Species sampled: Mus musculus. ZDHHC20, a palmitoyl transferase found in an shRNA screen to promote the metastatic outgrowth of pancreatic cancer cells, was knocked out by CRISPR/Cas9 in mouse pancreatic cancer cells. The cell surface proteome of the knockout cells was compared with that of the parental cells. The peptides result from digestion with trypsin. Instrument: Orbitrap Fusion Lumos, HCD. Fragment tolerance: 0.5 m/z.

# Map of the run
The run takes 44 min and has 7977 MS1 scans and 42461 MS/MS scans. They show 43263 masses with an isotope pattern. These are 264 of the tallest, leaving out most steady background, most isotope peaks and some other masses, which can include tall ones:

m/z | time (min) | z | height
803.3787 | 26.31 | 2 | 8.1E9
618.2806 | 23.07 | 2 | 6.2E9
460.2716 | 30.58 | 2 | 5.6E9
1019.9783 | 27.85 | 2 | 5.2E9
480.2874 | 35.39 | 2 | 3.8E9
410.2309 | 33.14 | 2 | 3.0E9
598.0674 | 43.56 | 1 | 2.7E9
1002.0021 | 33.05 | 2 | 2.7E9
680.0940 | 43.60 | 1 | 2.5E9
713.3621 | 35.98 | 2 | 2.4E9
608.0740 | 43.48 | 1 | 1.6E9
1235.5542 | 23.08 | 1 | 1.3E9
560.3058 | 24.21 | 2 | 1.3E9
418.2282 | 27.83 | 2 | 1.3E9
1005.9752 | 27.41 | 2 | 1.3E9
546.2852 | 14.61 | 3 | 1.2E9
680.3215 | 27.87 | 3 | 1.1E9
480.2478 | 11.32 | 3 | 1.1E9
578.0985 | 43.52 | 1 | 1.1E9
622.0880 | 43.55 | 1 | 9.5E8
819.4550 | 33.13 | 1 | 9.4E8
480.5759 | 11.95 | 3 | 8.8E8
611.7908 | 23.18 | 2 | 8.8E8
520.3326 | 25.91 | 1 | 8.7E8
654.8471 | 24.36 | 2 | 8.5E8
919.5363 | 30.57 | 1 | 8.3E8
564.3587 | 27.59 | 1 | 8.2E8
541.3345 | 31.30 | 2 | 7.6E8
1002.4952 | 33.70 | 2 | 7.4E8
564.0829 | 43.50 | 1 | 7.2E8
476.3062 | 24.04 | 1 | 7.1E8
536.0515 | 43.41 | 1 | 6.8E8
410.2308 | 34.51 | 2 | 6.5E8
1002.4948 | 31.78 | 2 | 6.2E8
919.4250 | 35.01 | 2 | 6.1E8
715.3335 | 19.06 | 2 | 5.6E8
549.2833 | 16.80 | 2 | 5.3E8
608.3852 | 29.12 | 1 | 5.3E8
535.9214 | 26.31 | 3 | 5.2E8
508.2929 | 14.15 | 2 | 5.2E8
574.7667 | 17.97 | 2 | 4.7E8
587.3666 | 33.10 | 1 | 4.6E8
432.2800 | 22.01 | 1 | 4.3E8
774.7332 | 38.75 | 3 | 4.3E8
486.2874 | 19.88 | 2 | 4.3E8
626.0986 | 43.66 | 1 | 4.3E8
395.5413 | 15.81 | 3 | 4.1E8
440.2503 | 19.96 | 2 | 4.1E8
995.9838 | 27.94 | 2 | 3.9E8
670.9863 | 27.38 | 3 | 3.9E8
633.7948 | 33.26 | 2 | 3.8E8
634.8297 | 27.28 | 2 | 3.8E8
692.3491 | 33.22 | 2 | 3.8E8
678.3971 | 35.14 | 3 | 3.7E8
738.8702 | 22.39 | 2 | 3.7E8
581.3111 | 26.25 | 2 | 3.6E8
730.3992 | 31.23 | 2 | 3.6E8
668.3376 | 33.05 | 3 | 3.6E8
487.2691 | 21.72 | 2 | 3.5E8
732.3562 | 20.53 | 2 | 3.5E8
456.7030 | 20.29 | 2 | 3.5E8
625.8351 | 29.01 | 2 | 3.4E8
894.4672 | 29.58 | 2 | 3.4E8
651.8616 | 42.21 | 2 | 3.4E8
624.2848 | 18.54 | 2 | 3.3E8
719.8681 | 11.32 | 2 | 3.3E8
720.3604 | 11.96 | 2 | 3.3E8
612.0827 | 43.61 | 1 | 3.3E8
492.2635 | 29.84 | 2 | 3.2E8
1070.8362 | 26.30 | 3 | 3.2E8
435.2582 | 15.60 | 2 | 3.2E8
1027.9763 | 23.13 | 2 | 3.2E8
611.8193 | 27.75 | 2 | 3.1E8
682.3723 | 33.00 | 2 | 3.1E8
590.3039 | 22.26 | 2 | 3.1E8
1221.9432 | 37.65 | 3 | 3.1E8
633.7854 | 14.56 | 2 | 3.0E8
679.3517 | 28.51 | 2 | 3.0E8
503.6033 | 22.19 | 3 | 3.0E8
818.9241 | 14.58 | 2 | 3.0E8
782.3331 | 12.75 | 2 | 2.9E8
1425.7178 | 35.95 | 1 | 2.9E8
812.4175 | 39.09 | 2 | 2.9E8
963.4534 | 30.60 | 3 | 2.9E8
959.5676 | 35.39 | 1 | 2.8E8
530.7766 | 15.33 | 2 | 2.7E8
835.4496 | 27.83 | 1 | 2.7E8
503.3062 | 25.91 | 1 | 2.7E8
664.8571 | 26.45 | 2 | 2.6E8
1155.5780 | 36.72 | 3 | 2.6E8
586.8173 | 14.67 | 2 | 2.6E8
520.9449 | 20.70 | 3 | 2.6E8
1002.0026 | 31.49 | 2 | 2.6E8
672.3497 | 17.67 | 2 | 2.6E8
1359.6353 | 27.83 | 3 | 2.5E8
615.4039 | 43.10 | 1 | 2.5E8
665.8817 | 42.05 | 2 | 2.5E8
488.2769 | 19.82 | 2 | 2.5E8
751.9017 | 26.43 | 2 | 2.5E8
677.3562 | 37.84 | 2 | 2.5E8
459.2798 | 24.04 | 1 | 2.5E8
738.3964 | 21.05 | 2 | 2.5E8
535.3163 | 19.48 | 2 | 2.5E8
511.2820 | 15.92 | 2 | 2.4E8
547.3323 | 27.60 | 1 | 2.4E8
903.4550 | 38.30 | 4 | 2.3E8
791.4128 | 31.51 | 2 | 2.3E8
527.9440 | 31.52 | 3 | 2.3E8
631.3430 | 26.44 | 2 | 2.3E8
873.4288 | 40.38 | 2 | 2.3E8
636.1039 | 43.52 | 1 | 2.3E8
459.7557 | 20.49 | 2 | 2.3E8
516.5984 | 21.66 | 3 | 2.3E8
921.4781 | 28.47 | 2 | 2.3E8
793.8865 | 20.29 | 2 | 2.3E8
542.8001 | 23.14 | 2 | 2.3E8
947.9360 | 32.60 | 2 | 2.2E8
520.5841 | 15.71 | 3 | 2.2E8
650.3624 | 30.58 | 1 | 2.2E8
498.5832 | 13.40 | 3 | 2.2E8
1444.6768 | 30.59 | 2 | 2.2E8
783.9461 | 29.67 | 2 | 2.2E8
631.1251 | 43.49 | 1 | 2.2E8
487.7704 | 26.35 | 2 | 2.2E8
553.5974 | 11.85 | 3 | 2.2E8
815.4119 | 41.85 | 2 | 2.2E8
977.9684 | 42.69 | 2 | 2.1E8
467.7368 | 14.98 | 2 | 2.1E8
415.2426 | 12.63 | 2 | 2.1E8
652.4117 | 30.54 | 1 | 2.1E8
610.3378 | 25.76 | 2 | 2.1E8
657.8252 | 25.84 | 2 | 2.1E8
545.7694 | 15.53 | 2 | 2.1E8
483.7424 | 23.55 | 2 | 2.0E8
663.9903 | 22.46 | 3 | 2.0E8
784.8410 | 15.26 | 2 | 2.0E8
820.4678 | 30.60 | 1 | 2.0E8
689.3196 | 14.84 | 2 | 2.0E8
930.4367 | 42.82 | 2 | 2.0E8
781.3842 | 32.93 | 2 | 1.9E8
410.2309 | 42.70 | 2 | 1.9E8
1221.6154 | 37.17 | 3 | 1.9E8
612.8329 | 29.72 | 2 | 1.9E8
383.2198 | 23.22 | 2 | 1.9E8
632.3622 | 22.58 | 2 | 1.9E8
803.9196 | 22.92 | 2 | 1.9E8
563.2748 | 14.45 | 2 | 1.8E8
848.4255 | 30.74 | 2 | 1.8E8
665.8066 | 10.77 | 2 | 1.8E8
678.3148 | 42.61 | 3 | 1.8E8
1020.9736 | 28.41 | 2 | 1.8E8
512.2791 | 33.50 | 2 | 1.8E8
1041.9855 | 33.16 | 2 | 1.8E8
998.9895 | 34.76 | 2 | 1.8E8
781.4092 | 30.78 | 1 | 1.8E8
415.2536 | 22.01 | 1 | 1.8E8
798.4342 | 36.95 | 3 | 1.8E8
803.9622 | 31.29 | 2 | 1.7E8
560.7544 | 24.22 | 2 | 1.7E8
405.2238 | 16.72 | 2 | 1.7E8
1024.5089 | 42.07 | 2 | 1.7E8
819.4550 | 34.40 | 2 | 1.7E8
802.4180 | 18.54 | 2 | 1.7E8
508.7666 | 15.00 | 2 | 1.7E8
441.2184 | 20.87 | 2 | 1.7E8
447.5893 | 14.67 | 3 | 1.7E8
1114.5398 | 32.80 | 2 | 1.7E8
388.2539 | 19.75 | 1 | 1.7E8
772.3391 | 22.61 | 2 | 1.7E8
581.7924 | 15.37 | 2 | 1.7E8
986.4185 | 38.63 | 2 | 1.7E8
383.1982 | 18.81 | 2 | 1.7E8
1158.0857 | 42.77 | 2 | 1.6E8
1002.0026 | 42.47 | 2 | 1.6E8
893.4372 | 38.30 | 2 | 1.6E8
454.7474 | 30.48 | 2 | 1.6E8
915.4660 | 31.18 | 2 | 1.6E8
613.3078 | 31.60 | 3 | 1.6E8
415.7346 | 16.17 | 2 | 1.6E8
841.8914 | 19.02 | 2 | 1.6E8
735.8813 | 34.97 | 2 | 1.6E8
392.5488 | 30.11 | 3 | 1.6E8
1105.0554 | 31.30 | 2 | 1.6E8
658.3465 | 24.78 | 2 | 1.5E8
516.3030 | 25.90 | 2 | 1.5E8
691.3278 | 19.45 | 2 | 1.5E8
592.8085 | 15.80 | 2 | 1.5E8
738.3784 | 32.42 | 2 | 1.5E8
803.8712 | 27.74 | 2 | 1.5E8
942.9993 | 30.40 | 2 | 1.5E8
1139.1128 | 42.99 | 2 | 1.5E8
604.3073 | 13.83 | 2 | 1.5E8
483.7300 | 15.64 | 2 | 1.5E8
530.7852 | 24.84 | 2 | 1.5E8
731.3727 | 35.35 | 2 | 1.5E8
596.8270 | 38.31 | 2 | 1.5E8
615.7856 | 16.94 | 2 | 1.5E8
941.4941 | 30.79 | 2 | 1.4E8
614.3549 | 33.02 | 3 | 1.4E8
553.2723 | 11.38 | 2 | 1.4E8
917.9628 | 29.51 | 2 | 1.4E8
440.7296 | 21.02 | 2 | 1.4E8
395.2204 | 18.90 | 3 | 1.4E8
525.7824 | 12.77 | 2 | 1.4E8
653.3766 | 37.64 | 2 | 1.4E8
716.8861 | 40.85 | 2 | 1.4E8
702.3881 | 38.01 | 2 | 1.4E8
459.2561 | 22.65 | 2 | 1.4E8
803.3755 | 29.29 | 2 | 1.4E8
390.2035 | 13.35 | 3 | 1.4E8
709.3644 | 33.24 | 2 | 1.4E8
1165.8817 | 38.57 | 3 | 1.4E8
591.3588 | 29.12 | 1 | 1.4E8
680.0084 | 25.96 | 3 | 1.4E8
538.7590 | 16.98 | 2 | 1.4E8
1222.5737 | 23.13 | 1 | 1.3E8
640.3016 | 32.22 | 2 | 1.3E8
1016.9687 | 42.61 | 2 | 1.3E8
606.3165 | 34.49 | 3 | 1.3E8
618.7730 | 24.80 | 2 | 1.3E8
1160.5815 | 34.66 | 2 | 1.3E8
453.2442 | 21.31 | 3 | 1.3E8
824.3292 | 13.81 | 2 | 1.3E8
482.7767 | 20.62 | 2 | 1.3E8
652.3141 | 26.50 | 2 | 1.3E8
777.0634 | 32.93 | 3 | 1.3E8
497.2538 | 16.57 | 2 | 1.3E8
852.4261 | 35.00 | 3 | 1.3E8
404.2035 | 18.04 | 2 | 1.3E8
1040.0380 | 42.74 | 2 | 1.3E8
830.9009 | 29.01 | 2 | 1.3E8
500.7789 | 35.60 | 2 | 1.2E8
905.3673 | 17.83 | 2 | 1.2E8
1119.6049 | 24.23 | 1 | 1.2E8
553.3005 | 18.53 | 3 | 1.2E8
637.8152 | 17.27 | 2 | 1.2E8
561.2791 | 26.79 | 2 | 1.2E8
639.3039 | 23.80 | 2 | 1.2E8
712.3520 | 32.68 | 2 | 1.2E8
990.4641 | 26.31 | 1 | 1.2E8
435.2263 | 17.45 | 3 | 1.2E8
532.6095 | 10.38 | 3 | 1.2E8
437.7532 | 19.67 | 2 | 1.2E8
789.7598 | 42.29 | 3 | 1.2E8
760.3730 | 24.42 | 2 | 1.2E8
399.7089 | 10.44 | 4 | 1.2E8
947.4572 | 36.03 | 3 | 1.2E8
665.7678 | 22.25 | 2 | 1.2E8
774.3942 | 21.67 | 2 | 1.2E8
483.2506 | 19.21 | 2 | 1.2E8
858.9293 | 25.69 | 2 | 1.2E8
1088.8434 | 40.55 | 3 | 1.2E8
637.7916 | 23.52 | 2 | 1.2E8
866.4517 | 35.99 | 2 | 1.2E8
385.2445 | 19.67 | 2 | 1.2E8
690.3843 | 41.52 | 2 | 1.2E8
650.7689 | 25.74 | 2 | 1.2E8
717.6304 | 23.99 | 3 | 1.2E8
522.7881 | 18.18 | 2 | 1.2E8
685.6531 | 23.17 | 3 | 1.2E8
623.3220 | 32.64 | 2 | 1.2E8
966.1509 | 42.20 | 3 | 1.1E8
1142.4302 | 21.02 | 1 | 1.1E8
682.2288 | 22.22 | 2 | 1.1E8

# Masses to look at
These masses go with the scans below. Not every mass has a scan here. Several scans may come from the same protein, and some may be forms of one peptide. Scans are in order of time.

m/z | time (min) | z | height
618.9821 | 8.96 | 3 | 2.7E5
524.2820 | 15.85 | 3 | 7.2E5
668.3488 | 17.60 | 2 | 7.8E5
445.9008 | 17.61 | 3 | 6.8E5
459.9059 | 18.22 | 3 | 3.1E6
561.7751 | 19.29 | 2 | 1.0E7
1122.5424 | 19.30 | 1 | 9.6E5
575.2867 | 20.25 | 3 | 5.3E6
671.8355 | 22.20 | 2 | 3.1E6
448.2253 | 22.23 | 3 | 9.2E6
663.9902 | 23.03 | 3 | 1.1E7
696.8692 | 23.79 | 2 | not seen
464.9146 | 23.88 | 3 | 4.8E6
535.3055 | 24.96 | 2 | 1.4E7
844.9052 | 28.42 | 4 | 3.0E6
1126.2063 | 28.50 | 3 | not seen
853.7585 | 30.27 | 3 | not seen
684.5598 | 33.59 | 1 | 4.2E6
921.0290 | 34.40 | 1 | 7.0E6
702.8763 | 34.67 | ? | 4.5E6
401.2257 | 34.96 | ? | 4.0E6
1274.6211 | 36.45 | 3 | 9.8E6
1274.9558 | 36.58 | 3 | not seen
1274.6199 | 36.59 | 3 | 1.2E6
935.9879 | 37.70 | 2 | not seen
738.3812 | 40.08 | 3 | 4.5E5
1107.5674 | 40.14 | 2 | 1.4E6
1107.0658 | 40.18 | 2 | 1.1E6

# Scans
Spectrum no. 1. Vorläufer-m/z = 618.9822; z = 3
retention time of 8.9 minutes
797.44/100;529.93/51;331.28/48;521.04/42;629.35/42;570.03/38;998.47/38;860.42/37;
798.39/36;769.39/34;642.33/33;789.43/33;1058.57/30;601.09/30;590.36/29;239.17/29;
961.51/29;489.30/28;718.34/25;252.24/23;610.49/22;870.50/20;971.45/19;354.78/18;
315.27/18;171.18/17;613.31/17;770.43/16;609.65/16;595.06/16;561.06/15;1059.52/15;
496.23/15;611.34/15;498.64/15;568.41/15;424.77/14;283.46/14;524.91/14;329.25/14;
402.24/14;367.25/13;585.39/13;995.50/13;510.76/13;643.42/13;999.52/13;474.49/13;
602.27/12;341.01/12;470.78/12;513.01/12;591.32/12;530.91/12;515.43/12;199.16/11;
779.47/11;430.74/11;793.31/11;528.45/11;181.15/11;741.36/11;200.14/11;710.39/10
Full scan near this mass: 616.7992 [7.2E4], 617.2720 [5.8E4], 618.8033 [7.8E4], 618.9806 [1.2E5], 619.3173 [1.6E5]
Fragment ions:
ion	m/z
y3	331.28
y4	402.24
y5	489.30
y6	590.36
y8	789.43
y9	860.42
y9++	430.74
y10	961.51
y11	1058.57
y11++	529.93
b5	629.35
b5++	315.27
b7	797.44
b9	995.50
b10-H2O++	524.91
a7	769.39
y7 or b14-H2O++	718.34
y6 isotope	591.32
b7 isotope	798.39
y11 isotope	1059.52
Best match: ERNQTPAPTAAQTSAPSK [99%]
Source protein: Disco-interacting protein 2 homolog B (Dip2b, Q3UH60)

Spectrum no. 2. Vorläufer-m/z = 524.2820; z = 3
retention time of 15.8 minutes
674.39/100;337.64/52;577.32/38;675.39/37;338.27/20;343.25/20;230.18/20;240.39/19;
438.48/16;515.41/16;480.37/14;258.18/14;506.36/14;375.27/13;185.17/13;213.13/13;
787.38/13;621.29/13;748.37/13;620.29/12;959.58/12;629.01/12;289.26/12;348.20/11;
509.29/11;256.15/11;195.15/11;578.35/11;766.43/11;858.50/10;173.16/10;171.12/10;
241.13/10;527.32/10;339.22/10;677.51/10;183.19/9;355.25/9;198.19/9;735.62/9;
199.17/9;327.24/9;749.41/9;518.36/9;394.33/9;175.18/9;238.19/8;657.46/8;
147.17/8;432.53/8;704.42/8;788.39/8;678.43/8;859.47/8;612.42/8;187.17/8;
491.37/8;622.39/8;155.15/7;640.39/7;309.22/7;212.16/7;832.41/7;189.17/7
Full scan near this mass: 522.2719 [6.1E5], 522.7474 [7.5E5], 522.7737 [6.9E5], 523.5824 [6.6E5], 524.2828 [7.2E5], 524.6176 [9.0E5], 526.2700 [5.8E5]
Fragment ions:
ion	m/z
y1	175.18
y3	343.25
y5	577.32
y5++	289.26
y6	674.39
y6++	337.64
y7++	394.33
y8	858.50
y9	959.58
b2	258.18
b3	355.25
b6	612.42
b8-H2O	766.43
a2	230.18
a3	327.24
y4 or y9++	480.37
y13++ or y6-NH3	657.46
precursor-H2O+++	518.36
y5 isotope	578.35
y6 isotope	675.39
Best match: QEPGTVTALPPHPAR [99%]
Source protein: Myelin regulatory factor (Myrf, Q3UR85)

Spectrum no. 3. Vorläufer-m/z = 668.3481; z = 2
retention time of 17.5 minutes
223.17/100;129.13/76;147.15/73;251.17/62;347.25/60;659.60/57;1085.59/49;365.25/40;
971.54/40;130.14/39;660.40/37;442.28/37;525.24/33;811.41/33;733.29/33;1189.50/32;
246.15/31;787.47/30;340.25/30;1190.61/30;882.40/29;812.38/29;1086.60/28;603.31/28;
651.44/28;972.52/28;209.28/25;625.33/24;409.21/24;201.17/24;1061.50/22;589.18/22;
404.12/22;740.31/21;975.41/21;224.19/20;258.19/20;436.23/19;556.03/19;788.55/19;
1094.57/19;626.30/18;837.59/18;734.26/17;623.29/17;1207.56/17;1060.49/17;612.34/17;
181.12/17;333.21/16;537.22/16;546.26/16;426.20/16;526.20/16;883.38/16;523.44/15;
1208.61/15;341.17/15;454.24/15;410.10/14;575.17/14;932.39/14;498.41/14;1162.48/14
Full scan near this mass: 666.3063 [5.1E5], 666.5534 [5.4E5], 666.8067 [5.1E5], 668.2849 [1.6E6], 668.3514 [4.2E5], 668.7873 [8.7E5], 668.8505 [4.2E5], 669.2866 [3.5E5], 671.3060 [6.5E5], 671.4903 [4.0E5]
Fragment ions:
ion	m/z
y1	147.15
y2	246.15
y3	347.25
y7	787.47
y9	971.54
y10	1085.59
b2	251.17
b3	365.25
b11	1189.50
y1-H2O	129.13
a2	223.17
precursor-H2O++	659.60
y7 isotope	788.55
y10 isotope	1086.60
b11 isotope	1190.61
Best match: HINPSPDDLTVK [99%]
Source protein: Adhesion G-protein coupled receptor G2 (Adgrg2, Q8CJ12)

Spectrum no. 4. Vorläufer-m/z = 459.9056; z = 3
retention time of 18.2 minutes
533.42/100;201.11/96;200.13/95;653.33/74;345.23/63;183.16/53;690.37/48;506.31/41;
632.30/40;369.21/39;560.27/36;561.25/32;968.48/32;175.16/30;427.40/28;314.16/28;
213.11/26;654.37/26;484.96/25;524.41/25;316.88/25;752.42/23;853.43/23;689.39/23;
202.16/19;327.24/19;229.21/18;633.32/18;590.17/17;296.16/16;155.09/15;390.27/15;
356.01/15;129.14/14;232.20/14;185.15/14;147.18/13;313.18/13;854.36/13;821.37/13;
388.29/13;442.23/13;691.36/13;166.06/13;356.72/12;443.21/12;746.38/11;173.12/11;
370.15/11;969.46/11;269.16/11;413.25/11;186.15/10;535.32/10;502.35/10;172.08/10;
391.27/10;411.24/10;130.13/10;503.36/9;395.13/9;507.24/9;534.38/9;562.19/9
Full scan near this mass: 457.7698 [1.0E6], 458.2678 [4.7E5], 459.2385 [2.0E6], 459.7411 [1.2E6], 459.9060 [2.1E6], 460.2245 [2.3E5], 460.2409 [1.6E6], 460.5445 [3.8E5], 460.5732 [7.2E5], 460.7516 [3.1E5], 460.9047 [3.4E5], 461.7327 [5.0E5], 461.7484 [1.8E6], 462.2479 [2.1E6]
Fragment ions:
ion	m/z
y1	175.16
y2	232.20
y3	369.21
y3++	185.15
y4	506.31
y5	653.33
y5++	327.24
y6	752.42
y7	853.43
y7++	427.40
y8	968.48
y8++	484.96
y9++	533.42
y10++	590.17
b2	200.13
b3	313.18
b3-NH3	296.16
a2	172.08
y3 isotope	370.15
y5 isotope	654.37
y7 isotope	854.36
y8 isotope	969.46
Best match: AQLPDTVFHHGR [99%]
Source protein: Myelin regulatory factor (Myrf, Q3UR85)

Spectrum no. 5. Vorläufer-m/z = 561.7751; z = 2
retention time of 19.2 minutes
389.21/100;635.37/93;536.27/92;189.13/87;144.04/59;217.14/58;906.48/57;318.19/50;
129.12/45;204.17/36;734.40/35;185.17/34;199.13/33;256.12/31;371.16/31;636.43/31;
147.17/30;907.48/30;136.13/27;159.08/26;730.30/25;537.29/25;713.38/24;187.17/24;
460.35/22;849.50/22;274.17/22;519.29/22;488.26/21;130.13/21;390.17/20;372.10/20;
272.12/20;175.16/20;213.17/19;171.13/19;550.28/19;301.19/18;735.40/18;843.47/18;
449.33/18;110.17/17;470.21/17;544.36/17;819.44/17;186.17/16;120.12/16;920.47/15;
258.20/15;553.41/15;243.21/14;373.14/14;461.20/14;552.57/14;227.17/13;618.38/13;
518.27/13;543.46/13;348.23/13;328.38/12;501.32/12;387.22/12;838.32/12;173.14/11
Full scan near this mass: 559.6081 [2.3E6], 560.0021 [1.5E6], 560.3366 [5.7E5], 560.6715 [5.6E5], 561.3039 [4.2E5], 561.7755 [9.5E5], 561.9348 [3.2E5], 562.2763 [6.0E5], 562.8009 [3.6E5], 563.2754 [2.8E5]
Fragment ions:
ion	m/z
y1	147.17
y2	204.17
y3	318.19
y4	389.21
y5	536.27
y6	635.37
y7	734.40
y8	849.50
y9	906.48
b2	217.14
b3	274.17
b5	488.26
y1-H2O	129.12
y2-NH3	187.17
y3-NH3	301.19
y5-NH3	519.29
y6-NH3	618.38
b2-H2O	199.13
b3-H2O	256.12
b5-H2O	470.21
a2	189.13
b4-H2O or y4-H2O	371.16
imm(F)	120.12
y4 isotope	390.17
y5 isotope	537.29
y6 isotope	636.43
y7 isotope	735.40
y9 isotope	907.48
Best match: DTGDVVFANGK [99%]
Source protein: Myelin regulatory factor (Myrf, Q3UR85)

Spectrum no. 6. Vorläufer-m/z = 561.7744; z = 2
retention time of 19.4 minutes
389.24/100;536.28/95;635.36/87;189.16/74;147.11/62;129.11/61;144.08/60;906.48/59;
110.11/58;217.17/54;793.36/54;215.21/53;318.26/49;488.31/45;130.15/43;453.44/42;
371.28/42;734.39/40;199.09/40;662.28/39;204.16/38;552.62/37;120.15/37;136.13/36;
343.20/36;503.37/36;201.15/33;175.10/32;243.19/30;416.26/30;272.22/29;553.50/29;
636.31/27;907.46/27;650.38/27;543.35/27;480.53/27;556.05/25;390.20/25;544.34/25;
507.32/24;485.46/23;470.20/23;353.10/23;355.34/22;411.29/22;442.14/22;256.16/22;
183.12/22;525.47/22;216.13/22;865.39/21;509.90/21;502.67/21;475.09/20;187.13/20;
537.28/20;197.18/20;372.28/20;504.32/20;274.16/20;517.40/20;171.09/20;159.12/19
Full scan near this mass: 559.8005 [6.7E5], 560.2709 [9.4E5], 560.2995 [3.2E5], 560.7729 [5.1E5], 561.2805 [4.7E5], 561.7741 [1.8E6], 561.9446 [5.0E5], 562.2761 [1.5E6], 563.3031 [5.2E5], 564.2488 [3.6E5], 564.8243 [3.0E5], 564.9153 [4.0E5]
Same precursor as scan 5 and at about the same time. Recurring here: scan 5's y1, y2, y3, y4, y5, y6, y7 and y9.
Fragment ions:
ion	m/z
y1	147.11
y2	204.16
y3	318.26
y4	389.24
y5	536.28
y6	635.36
y7	734.39
y9	906.48
b2	217.17
b3	274.16
b5	488.31
y1-H2O	129.11
y2-NH3	187.13
b2-H2O	199.09
b3-H2O	256.16
b5-H2O	470.20
a2	189.16
precursor-H2O++	552.62
imm(F)	120.15
y4 isotope	390.20
y5 isotope	537.28
y6 isotope	636.31
y9 isotope	907.46
Best match: DTGDVVFANGK [99%]
Source protein: Myelin regulatory factor (Myrf, Q3UR85)

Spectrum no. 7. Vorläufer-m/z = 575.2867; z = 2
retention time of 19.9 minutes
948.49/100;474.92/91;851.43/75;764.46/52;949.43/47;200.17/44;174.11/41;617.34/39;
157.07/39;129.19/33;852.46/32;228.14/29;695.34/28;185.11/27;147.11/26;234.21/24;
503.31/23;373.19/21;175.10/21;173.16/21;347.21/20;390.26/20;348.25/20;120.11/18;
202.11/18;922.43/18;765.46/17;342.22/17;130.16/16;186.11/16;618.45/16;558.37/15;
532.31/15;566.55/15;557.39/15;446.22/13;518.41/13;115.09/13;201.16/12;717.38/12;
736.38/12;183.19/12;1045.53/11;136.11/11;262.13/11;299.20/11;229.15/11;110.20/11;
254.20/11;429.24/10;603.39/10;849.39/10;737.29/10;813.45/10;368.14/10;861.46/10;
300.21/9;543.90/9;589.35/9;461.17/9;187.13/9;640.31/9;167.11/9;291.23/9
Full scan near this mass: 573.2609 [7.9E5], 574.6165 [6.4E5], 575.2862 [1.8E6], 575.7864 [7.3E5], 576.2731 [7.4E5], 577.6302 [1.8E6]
Fragment ions:
ion	m/z
y1	175.10
y2	262.13
y3	390.26
y4	503.31
y5	617.34
y6	764.46
y7	851.43
y8	948.49
y8++	474.92
y9++	518.41
b2	202.11
b3	299.20
y1-H2O	157.07
y3-NH3	373.19
b2-NH3	185.11
b4-H2O	368.14
a2	174.11
precursor-H2O++	566.55
imm(F)	120.11
y5 isotope	618.45
y6 isotope	765.46
y7 isotope	852.46
y8 isotope	949.43
Best match: NSPSFNLQSR [99%]
Source protein: Myelin regulatory factor (Myrf, Q3UR85)

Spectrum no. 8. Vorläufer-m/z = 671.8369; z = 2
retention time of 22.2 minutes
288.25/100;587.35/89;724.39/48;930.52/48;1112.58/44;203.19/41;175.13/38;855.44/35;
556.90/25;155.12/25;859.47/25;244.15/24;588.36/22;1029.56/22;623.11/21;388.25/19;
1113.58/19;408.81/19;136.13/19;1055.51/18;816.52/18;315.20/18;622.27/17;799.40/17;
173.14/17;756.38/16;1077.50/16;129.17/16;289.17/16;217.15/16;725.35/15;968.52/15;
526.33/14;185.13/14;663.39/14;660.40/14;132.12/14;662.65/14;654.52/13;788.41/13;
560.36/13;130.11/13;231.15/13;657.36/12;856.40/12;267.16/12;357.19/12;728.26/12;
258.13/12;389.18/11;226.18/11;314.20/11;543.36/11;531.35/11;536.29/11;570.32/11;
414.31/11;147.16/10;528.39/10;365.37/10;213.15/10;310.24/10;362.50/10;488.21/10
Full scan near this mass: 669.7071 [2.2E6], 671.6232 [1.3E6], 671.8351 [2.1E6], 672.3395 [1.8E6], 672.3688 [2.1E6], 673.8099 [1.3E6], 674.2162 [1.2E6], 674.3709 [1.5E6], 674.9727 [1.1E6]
Fragment ions:
ion	m/z
y1	175.13
y2	288.25
y5	587.35
y6	724.39
y7	855.44
y8	968.52
y10	1112.58
y10++	556.90
b2	231.15
b5	488.21
b7	756.38
y5-NH3	570.32
b2-H2O	213.15
b4-H2O	357.19
a2	203.19
y9++ or b10++	528.39
y9 or b10	1055.51
y5 isotope	588.36
y6 isotope	725.35
y7 isotope	856.40
y10 isotope	1113.58
Best match: VMGSLMHPSDLR [99%]
Source protein: Myelin regulatory factor (Myrf, Q3UR85)

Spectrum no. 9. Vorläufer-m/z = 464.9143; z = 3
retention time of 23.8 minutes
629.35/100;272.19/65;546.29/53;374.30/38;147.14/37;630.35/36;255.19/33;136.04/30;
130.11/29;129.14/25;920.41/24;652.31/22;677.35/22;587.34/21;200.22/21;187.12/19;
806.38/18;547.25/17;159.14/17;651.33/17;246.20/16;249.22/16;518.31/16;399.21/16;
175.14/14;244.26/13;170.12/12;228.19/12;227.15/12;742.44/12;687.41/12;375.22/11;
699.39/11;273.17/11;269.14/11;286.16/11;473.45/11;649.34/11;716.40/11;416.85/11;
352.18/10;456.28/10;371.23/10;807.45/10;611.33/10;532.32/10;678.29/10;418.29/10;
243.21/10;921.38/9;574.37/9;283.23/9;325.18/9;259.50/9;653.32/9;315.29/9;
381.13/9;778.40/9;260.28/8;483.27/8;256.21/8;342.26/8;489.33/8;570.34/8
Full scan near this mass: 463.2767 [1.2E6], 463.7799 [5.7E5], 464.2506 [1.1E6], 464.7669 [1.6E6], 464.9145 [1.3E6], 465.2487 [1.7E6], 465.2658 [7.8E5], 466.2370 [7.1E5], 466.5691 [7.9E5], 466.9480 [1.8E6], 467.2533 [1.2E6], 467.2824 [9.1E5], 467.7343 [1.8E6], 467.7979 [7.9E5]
Fragment ions:
ion	m/z
y1	147.14
y2	246.20
y3++	159.14
y4	374.30
y6	587.34
y7	716.40
b2	286.16
b3	399.21
b3++	200.22
b4	546.29
b5	677.35
b6	806.38
b7	920.41
b10++	574.37
y1-H2O	129.14
y1-NH3	130.11
y2-H2O	228.19
y5-NH3	456.28
b2-NH3	269.14
a3	371.23
a4	518.31
a5	649.34
y4 isotope	375.22
b4 isotope	547.25
b5 isotope	678.29
b6 isotope	807.45
b7 isotope	921.38
Best match: ERIFMENVGAVK [99%]
Source protein: Myelin regulatory factor (Myrf, Q3UR85)

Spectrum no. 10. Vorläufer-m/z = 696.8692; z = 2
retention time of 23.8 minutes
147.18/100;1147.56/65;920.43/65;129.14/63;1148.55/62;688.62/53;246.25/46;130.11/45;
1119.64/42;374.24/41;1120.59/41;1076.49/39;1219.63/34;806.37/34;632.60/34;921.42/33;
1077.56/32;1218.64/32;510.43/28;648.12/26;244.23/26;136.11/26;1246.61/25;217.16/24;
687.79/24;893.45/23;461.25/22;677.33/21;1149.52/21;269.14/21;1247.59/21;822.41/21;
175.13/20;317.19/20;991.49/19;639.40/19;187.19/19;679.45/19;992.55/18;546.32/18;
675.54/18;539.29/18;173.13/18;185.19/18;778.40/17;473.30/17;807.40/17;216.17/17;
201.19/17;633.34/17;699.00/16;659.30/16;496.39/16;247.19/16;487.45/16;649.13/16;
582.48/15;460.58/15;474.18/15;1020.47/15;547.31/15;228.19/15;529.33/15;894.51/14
Same neutral mass as scan 9, in a different charge state and at about the same time. Shared peaks include that scan's b4, b5, b6, b7, y1, y2 and y4.
Fragment ions:
ion	m/z
y1	147.18
y2	246.25
y3	317.19
y4	374.24
y5	473.30
y11++	632.60
b4	546.32
b5	677.33
b6	806.37
b7	920.43
b8++	510.43
b9	1076.49
b10	1147.56
b11	1246.61
y1-H2O	129.14
y2-H2O	228.19
b2-NH3	269.14
b4-NH3	529.33
b5-H2O	659.30
a6	778.40
a8	991.49
precursor-H2O++	687.79
b6 isotope	807.40
b7 isotope	921.42
b9 isotope	1077.56
b11 isotope	1247.59
Best match: ERIFMENVGAVK [99%]
Source protein: Myelin regulatory factor (Myrf, Q3UR85)

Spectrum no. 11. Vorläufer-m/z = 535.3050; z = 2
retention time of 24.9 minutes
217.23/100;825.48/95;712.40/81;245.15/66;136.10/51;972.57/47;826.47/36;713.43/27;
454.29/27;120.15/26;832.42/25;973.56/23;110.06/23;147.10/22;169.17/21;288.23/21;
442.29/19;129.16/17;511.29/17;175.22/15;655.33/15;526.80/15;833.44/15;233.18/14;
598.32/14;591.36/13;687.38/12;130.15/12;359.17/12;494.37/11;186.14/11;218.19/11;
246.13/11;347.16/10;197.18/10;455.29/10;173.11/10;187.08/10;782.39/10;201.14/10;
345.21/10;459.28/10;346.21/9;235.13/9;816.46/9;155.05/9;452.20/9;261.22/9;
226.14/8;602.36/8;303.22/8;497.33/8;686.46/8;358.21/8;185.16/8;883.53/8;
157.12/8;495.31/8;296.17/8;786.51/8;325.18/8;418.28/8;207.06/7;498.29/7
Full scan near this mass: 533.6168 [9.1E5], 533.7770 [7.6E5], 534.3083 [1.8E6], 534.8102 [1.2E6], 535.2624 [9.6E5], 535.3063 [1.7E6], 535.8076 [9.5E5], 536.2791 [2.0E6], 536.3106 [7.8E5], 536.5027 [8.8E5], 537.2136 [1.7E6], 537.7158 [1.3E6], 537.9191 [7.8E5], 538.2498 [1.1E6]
Fragment ions:
ion	m/z
y1	147.10
y4	454.29
y5	511.29
y7	655.33
y8	712.40
y9	825.48
y10	972.57
b2	245.15
b3	358.21
y1-H2O	129.16
a2	217.23
a9	782.39
y6 or b7-H2O	598.32
imm(F)	120.15
y4 isotope	455.29
y9 isotope	826.47
y10 isotope	973.56
Best match: PFLGGSGPPIK [98%]
Source protein: Myelin regulatory factor (Myrf, Q3UR85)

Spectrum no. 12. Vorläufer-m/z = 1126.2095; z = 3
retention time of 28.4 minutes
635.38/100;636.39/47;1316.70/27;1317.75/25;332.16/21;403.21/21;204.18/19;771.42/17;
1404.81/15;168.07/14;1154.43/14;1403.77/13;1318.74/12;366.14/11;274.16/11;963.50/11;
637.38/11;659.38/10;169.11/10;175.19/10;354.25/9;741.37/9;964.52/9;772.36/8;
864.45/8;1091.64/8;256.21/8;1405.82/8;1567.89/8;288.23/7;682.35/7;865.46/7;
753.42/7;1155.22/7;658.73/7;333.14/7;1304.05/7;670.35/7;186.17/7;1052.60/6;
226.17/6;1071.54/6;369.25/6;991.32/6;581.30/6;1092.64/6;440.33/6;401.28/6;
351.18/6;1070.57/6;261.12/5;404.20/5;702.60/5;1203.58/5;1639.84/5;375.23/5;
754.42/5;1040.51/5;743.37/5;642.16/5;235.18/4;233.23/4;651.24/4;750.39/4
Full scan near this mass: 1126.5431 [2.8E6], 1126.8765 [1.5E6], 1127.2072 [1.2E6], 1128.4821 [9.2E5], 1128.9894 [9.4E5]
Fragment ions:
ion	m/z
y1	175.19
y2	288.23
y3	401.28
y5	635.38
y6	750.39
y7	864.45
y8	963.50
y9	1091.64
y11	1316.70
y12	1403.77
y12++	702.60
y21++	1154.43
b3	332.16
b4	403.21
b8	771.42
b11	1070.57
b11-H2O	1052.60
a4	375.23
a8	743.37
b4 isotope	404.20
y5 isotope	636.39
b8 isotope	772.36
y9 isotope	1092.64
y11 isotope	1317.75
Best match: APYAPGTLPDSPPDSGSEAYSPQQVNDPHLLR [98%]
Source protein: Myelin regulatory factor (Myrf, Q3UR85)

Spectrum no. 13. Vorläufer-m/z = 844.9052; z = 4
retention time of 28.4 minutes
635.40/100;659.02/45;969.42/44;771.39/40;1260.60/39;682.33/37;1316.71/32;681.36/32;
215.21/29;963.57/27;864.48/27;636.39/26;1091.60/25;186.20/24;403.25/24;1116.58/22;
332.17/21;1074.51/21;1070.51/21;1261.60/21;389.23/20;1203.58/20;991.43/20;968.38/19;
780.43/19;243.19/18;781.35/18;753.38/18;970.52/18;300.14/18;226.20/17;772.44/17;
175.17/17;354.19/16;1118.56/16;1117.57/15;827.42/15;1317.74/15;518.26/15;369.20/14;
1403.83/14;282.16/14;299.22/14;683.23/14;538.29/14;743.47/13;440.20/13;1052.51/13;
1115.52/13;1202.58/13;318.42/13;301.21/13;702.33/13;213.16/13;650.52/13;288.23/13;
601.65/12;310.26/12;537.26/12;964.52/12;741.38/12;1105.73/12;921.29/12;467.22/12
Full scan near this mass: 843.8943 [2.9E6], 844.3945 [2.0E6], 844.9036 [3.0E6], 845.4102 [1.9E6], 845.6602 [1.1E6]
The same neutral mass as scan 12, in a different charge state and at about the same time. The peaks in common include that scan's y1, y2, y5, y7, y8, y9, y11 and y12.
Fragment ions:
ion	m/z
y1	175.17
y2	288.23
y4	538.29
y5	635.40
y5++	318.42
y7	864.48
y8	963.57
y9	1091.60
y11	1316.71
y11++	659.02
y12	1403.83
y20++	1105.73
b3	332.17
b4	403.25
b8	771.39
b11	1070.51
b11-H2O	1052.51
b8-H2O or b16-H2O++	753.38
y5 isotope	636.39
b8 isotope	772.44
y8 isotope	964.52
y11 isotope	1317.74
Best match: APYAPGTLPDSPPDSGSEAYSPQQVNDPHLLR [90%]
Source protein: Myelin regulatory factor (Myrf, Q3UR85)

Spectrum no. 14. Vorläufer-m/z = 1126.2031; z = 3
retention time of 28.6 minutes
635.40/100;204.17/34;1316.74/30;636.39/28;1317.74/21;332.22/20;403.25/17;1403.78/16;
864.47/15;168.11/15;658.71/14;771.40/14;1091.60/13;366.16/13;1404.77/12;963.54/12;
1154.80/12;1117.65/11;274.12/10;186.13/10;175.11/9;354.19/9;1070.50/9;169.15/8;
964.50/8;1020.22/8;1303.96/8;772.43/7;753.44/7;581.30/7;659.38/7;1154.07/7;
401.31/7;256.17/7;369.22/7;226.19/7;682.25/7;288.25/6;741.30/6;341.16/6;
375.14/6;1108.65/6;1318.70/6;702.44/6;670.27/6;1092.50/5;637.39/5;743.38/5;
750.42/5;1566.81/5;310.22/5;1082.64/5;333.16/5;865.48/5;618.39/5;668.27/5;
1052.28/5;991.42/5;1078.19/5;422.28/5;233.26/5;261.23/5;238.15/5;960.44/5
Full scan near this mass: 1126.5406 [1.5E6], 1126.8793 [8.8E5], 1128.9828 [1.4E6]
The same neutral mass as scan 13, in a different charge state and at about the same time. Shared peaks include that scan's y1, y2, y5, y7, y8, y9, y11 and y12.
Fragment ions:
ion	m/z
y1	175.11
y2	288.25
y3	401.31
y5	635.40
y6	750.42
y7	864.47
y8	963.54
y9	1091.60
y11	1316.74
y12	1403.78
y12++	702.44
y13	1566.81
y21++	1154.07
b3	332.22
b4	403.25
b8	771.40
b11	1070.50
y5-NH3	618.39
a8	743.38
y5 isotope	636.39
b8 isotope	772.43
y7 isotope	865.48
y8 isotope	964.50
y9 isotope	1092.50
y11 isotope	1317.74
y12 isotope	1404.77
Best match: APYAPGTLPDSPPDSGSEAYSPQQVNDPHLLR [99%]
Source protein: Myelin regulatory factor (Myrf, Q3UR85)

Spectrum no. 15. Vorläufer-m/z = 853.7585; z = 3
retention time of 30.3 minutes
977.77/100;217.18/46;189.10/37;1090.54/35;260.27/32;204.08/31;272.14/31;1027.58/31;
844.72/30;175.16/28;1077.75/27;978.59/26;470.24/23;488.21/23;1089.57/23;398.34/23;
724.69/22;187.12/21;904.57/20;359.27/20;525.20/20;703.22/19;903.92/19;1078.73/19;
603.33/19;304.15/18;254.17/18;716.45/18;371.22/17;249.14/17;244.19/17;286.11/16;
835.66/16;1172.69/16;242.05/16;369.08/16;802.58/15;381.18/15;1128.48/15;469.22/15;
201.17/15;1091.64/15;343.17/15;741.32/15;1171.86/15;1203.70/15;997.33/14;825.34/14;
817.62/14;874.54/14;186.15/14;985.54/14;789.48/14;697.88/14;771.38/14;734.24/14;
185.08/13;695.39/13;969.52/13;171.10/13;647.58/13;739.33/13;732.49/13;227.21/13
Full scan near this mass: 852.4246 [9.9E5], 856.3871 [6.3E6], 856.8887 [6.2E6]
Fragment ions:
ion	m/z
y1	175.16
y2	304.15
y3++	217.18
y6	716.45
y8	977.77
y13++	724.69
b2	171.10
b14++	734.24
b21++	1128.48
y2-H2O	286.11
y8 isotope	978.59
Best match: AVVMISCNRHTLAANFNPVSEER with an M+1 precursor [30%]
Source protein: Cation-dependent mannose-6-phosphate receptor (M6pr, P24668), if the peptide is right

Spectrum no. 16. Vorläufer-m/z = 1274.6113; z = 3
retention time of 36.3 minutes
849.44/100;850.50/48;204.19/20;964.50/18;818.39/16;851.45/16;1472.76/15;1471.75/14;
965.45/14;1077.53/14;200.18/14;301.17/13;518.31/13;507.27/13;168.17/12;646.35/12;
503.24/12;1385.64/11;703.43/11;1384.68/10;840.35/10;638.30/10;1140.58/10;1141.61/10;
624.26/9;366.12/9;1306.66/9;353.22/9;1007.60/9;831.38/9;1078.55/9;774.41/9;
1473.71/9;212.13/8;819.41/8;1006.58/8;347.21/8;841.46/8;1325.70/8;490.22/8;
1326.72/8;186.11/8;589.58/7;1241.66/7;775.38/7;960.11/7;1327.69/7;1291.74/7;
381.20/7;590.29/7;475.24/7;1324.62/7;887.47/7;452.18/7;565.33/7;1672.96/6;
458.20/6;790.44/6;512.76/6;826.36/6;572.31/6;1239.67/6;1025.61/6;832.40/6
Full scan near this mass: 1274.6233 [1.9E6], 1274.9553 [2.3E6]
Fragment ions:
ion	m/z
y3	347.21
y4	475.24
y5	638.30
y7	849.44
y8	964.50
y9	1077.53
y12	1384.68
y13	1471.75
b2	200.18
b3	301.17
b7	818.39
b11	1140.58
b13	1324.62
b26++	1291.74
y7-H2O	831.38
b4-NH3	381.20
b13-H2O	1306.66
a7	790.44
a8	887.47
b7 isotope	819.41
y7 isotope	850.50
y8 isotope	965.45
y9 isotope	1078.55
y13 isotope	1472.76
Best match: AQTPPWHPPGAPSPGLLQ[Deamidated]DSDSLSGSYLDPNYQSIK [40%] / AQTPPWHPPGAPSPGLLQDSDSLSGSYLDPNYQSIK with an M+1 precursor [15%] / AQTPPWHPPGAPSPGLLQDSDSLSGSYLDPN[Deamidated]YQSIK [15%]
Source protein: Myelin regulatory factor (Myrf, Q3UR85), if the peptide is right

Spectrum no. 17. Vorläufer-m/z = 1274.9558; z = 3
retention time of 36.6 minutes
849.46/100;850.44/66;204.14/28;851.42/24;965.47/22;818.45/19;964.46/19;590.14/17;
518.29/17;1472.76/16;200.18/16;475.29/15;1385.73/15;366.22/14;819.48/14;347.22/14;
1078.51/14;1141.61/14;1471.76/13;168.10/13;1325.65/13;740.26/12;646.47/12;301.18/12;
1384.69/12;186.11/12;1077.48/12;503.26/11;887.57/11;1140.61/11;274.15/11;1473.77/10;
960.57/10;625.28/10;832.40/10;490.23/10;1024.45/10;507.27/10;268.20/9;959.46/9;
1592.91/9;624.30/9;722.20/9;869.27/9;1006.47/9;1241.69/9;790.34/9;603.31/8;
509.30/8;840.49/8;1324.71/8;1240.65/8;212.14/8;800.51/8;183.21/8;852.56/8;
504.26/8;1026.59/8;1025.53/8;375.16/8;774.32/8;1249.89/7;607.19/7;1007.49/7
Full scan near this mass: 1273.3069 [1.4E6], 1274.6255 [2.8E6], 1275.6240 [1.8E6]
Fragment ions:
ion	m/z
y3	347.22
y4	475.29
y7	849.46
y8	964.46
y9	1077.48
y10	1240.65
y12	1384.69
y13	1471.76
b2	200.18
b3	301.18
b7	818.45
b11	1140.61
b13	1324.71
y7-NH3	832.40
b2-NH3	183.21
b7-H2O	800.51
b19-H2O++	965.47
y7 isotope	850.44
Best match: AQTPPWHPPGAPSPGLLQDSDSLSGSYLDPNYQSIK with an M+2 precursor [85%]
Source protein: Myelin regulatory factor (Myrf, Q3UR85)

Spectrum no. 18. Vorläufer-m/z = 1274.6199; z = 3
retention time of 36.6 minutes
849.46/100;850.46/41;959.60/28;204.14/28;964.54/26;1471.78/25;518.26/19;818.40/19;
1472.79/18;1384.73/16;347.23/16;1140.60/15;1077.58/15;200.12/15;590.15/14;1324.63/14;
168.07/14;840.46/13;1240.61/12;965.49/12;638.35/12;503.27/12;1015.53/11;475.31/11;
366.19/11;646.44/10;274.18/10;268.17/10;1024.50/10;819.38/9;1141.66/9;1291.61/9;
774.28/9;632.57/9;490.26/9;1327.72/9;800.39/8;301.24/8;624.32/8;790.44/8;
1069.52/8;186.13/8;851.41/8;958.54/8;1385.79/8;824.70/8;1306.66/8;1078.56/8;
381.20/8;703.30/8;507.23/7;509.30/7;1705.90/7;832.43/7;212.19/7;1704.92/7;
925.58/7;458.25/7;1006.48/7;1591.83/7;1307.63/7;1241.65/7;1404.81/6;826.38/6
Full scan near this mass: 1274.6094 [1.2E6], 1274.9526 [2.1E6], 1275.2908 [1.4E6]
Fragment ions:
ion	m/z
y3	347.23
y4	475.31
y5	638.35
y7	849.46
y8	964.54
y9	1077.58
y10	1240.61
y11	1327.72
y12	1384.73
y13	1471.78
b2	200.12
b3	301.24
b7	818.40
b9++	507.23
b10	1069.52
b11	1140.60
b13	1324.63
b16	1591.83
b17	1704.92
b26++	1291.61
y7-NH3	832.43
b4-NH3	381.20
b7-H2O	800.39
b13-H2O	1306.66
b14-NH3	1404.81
a7	790.44
b7 isotope	819.38
y7 isotope	850.46
y8 isotope	965.49
y9 isotope	1078.56
b11 isotope	1141.66
y10 isotope	1241.65
y12 isotope	1385.79
y13 isotope	1472.79
b17 isotope	1705.90
Best match: AQTPPWHPPGAPSPGLLQDSDSLSGSYLDPNYQSIK with an M+1 precursor [95%]
Source protein: Myelin regulatory factor (Myrf, Q3UR85)

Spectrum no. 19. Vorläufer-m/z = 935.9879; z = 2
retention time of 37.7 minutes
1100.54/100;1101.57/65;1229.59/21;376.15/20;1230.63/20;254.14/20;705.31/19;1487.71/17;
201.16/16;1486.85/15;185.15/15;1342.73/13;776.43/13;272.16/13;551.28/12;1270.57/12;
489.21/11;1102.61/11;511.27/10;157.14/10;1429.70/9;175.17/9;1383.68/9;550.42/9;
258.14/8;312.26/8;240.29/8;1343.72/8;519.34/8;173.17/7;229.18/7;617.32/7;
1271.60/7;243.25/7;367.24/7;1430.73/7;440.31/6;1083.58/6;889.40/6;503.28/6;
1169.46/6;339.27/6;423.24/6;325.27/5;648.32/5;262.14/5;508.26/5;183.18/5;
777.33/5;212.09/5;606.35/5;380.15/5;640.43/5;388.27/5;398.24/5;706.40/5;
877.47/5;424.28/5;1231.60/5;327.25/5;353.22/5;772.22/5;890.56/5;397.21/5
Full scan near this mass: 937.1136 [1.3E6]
Fragment ions:
ion	m/z
y1	175.17
y3	388.27
y4	519.34
y5	648.32
y6	705.31
y7	776.43
y8	889.40
y10	1100.54
y11	1229.59
y12	1342.73
y13	1429.70
y14	1486.85
b2	185.15
b3	272.16
y10-NH3	1083.58
y11-H2O++	606.35
b3-H2O	254.14
b4-H2O	367.24
b6-H2O	511.27
a2 or y1-H2O	157.14
y6 isotope	706.40
y7 isotope	777.33
y10 isotope	1101.57
y11 isotope	1230.63
y12 isotope	1343.72
y13 isotope	1430.73
y14 isotope	1487.71
Best match: ALSLGSLEPNLAGEMVNR [99%]
Source protein: Adhesion G-protein coupled receptor G2 (Adgrg2, Q8CJ12)

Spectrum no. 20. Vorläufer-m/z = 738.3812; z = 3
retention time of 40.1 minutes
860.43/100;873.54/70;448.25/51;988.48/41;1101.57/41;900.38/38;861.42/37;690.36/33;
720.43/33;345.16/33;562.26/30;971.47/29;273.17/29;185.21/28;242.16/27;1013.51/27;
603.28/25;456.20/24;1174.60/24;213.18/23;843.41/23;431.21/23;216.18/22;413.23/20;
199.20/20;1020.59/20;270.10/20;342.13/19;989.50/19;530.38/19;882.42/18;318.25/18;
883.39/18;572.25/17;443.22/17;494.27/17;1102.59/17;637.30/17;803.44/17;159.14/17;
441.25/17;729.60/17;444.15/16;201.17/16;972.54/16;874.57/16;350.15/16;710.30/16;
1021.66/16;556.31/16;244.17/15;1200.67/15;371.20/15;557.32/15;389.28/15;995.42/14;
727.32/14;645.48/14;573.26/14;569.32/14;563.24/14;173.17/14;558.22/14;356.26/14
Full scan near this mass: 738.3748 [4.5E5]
Fragment ions:
ion	m/z
y4	448.25
y5	562.26
y6	690.36
y7	803.44
y8	860.43
y9	988.48
y10	1101.57
y11	1200.67
b2	216.18
b3	345.16
b9	843.41
b10	900.38
b11	1013.51
y9-NH3	971.47
b4-NH3	441.25
b8-NH3	727.32
b10-H2O	882.42
y4-NH3 or y8++	431.21
y5 isotope	563.24
y8 isotope	861.42
y9-NH3 isotope	972.54
y9 isotope	989.50
y10 isotope	1102.59
Best match: TNELGDGGVGLVLQGLQNPTCK [99%]
Source protein: Ribonuclease inhibitor (Rnh1, Q91VI7)

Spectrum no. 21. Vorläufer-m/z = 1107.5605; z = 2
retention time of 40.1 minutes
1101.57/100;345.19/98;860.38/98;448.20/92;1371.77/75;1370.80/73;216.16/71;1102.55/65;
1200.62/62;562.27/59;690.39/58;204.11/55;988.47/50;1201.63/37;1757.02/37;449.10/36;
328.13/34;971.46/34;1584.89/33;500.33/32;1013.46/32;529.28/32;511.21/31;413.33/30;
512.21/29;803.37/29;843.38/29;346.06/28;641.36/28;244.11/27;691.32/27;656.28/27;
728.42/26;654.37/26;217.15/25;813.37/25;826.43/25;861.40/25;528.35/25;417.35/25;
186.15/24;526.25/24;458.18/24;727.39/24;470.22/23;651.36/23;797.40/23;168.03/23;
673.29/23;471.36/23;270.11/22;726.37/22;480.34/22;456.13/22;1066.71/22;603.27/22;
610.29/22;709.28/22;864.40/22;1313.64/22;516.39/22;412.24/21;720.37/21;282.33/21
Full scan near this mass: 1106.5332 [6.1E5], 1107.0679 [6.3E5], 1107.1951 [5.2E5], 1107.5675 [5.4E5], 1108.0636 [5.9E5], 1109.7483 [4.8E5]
Fragment ions:
ion	m/z
y4	448.20
y5	562.27
y6	690.39
y7	803.37
y8	860.38
y9	988.47
y10	1101.57
y11	1200.62
y12	1313.64
y13	1370.80
b2	216.16
b3	345.19
b4	458.18
b9	843.38
b11	1013.46
y6-NH3	673.29
y9-NH3	971.46
b3-NH3	328.13
b8-NH3	727.39
b9-NH3	826.43
b8-H2O or y14-H2O++	726.37
y4 isotope	449.10
y6 isotope	691.32
y8 isotope	861.40
y10 isotope	1102.55
y11 isotope	1201.63
y13 isotope	1371.77
Best match: TNELGDGGVGLVLQGLQNPTCK with an M+1 precursor [45%] / TNELGDGGVGLVLQ[Deamidated]GLQNPTCK [10%]
The extra dalton could be deamidation or an isotope peak.
Source protein: Ribonuclease inhibitor (Rnh1, Q91VI7), if the peptide is right

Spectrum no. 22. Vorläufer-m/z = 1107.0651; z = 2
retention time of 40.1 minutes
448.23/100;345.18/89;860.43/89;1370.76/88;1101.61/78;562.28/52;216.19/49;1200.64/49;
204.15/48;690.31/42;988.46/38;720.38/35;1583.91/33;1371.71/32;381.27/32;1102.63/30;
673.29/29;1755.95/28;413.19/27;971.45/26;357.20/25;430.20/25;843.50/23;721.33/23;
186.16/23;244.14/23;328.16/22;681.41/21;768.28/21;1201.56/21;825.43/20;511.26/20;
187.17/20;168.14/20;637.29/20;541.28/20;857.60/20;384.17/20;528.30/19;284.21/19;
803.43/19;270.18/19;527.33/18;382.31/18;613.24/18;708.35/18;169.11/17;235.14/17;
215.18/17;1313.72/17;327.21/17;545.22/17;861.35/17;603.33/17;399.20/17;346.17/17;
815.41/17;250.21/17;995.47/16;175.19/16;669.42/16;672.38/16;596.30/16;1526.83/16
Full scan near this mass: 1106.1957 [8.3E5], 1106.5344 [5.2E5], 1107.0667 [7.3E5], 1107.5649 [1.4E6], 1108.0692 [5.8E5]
Same neutral mass as scan 20, in a different charge state and at about the same time. The peaks in common include scan 20's y4, y5, y6, y7, y8, y9, y10 and y11.
Fragment ions:
ion	m/z
y2	250.21
y4	448.23
y5	562.28
y6	690.31
y7	803.43
y8	860.43
y9	988.46
y10	1101.61
y11	1200.64
y12	1313.72
y13	1370.76
y15	1526.83
y16	1583.91
y18	1755.95
b2	216.19
b3	345.18
y5-NH3	545.22
y6-H2O	672.38
y6-NH3	673.29
y9-NH3	971.45
b3-H2O	327.21
b3-NH3	328.16
b6-NH3	613.24
b7-H2O	669.42
b9-H2O	825.43
b11-H2O	995.47
a9	815.41
a4 or y4-H2O	430.20
b9 or y8-NH3	843.50
y8 isotope	861.35
y10 isotope	1102.63
y11 isotope	1201.56
y13 isotope	1371.71
Best match: TNELGDGGVGLVLQGLQNPTCK [99%]
Source protein: Ribonuclease inhibitor (Rnh1, Q91VI7)

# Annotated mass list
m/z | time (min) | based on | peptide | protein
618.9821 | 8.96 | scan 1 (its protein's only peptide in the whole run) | ERNQTPAPTAAQTSAPSK | Dip2b (rests on one peptide)
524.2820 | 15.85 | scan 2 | QEPGTVTALPPHPAR | Myrf
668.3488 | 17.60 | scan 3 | HINPSPDDLTVK | Adgrg2
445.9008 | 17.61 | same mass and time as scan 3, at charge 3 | HINPSPDDLTVK | Adgrg2
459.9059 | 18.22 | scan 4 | AQLPDTVFHHGR | Myrf
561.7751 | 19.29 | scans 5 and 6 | DTGDVVFANGK | Myrf
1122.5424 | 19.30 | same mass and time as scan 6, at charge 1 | DTGDVVFANGK | Myrf
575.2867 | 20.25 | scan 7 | NSPSFNLQSR | Myrf
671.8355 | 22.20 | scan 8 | VMGSLMHPSDLR | Myrf
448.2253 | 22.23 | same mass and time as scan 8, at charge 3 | VMGSLMHPSDLR | Myrf
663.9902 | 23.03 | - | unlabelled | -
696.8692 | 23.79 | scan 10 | ERIFMENVGAVK | Myrf
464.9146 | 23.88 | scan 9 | ERIFMENVGAVK | Myrf
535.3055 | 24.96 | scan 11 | PFLGGSGPPIK | Myrf
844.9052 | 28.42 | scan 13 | APYAPGTLPDSPPDSGSEAYSPQQVNDPHLLR | Myrf
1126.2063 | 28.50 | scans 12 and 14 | APYAPGTLPDSPPDSGSEAYSPQQVNDPHLLR | Myrf
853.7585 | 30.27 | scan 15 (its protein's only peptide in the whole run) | AVVMISCNRHTLAANFNPVSEER with an M+1 precursor (only a guess) | M6pr, if the peptide is right (rests on one peptide)
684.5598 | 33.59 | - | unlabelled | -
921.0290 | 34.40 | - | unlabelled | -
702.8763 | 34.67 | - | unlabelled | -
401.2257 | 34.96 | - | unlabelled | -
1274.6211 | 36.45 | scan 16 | AQTPPWHPPGAPSPGLLQ[Deamidated]DSDSLSGSYLDPNYQSIK (only a guess) | Myrf, if the peptide is right
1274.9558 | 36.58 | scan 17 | AQTPPWHPPGAPSPGLLQDSDSLSGSYLDPNYQSIK with an M+2 precursor | Myrf
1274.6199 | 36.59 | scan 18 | AQTPPWHPPGAPSPGLLQDSDSLSGSYLDPNYQSIK with an M+1 precursor | Myrf
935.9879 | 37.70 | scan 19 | ALSLGSLEPNLAGEMVNR | Adgrg2
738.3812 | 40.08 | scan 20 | TNELGDGGVGLVLQGLQNPTCK | Rnh1
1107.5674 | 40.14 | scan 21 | TNELGDGGVGLVLQGLQNPTCK with an M+1 precursor (only a guess) | Rnh1, if the peptide is right
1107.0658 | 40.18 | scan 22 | TNELGDGGVGLVLQGLQNPTCK | Rnh1

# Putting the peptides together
- Scans 2, 4, 5, 6, 7, 8, 9, 10, 11, 12, 13, 14, 17 and 18: 9 peptides of Myelin regulatory factor (Myrf, Q3UR85). These scans cover residues 113-123, 128-159, 277-291, 317-352, 548-559, 579-590, 651-661, 672-683 and 966-975 of its 1138 residues. Scan 16 may belong here too.
- Scans 3 and 19: 2 peptides of Adhesion G-protein coupled receptor G2 (Adgrg2, Q8CJ12). These scans cover residues 379-396 and 550-561 of its 1009 residues.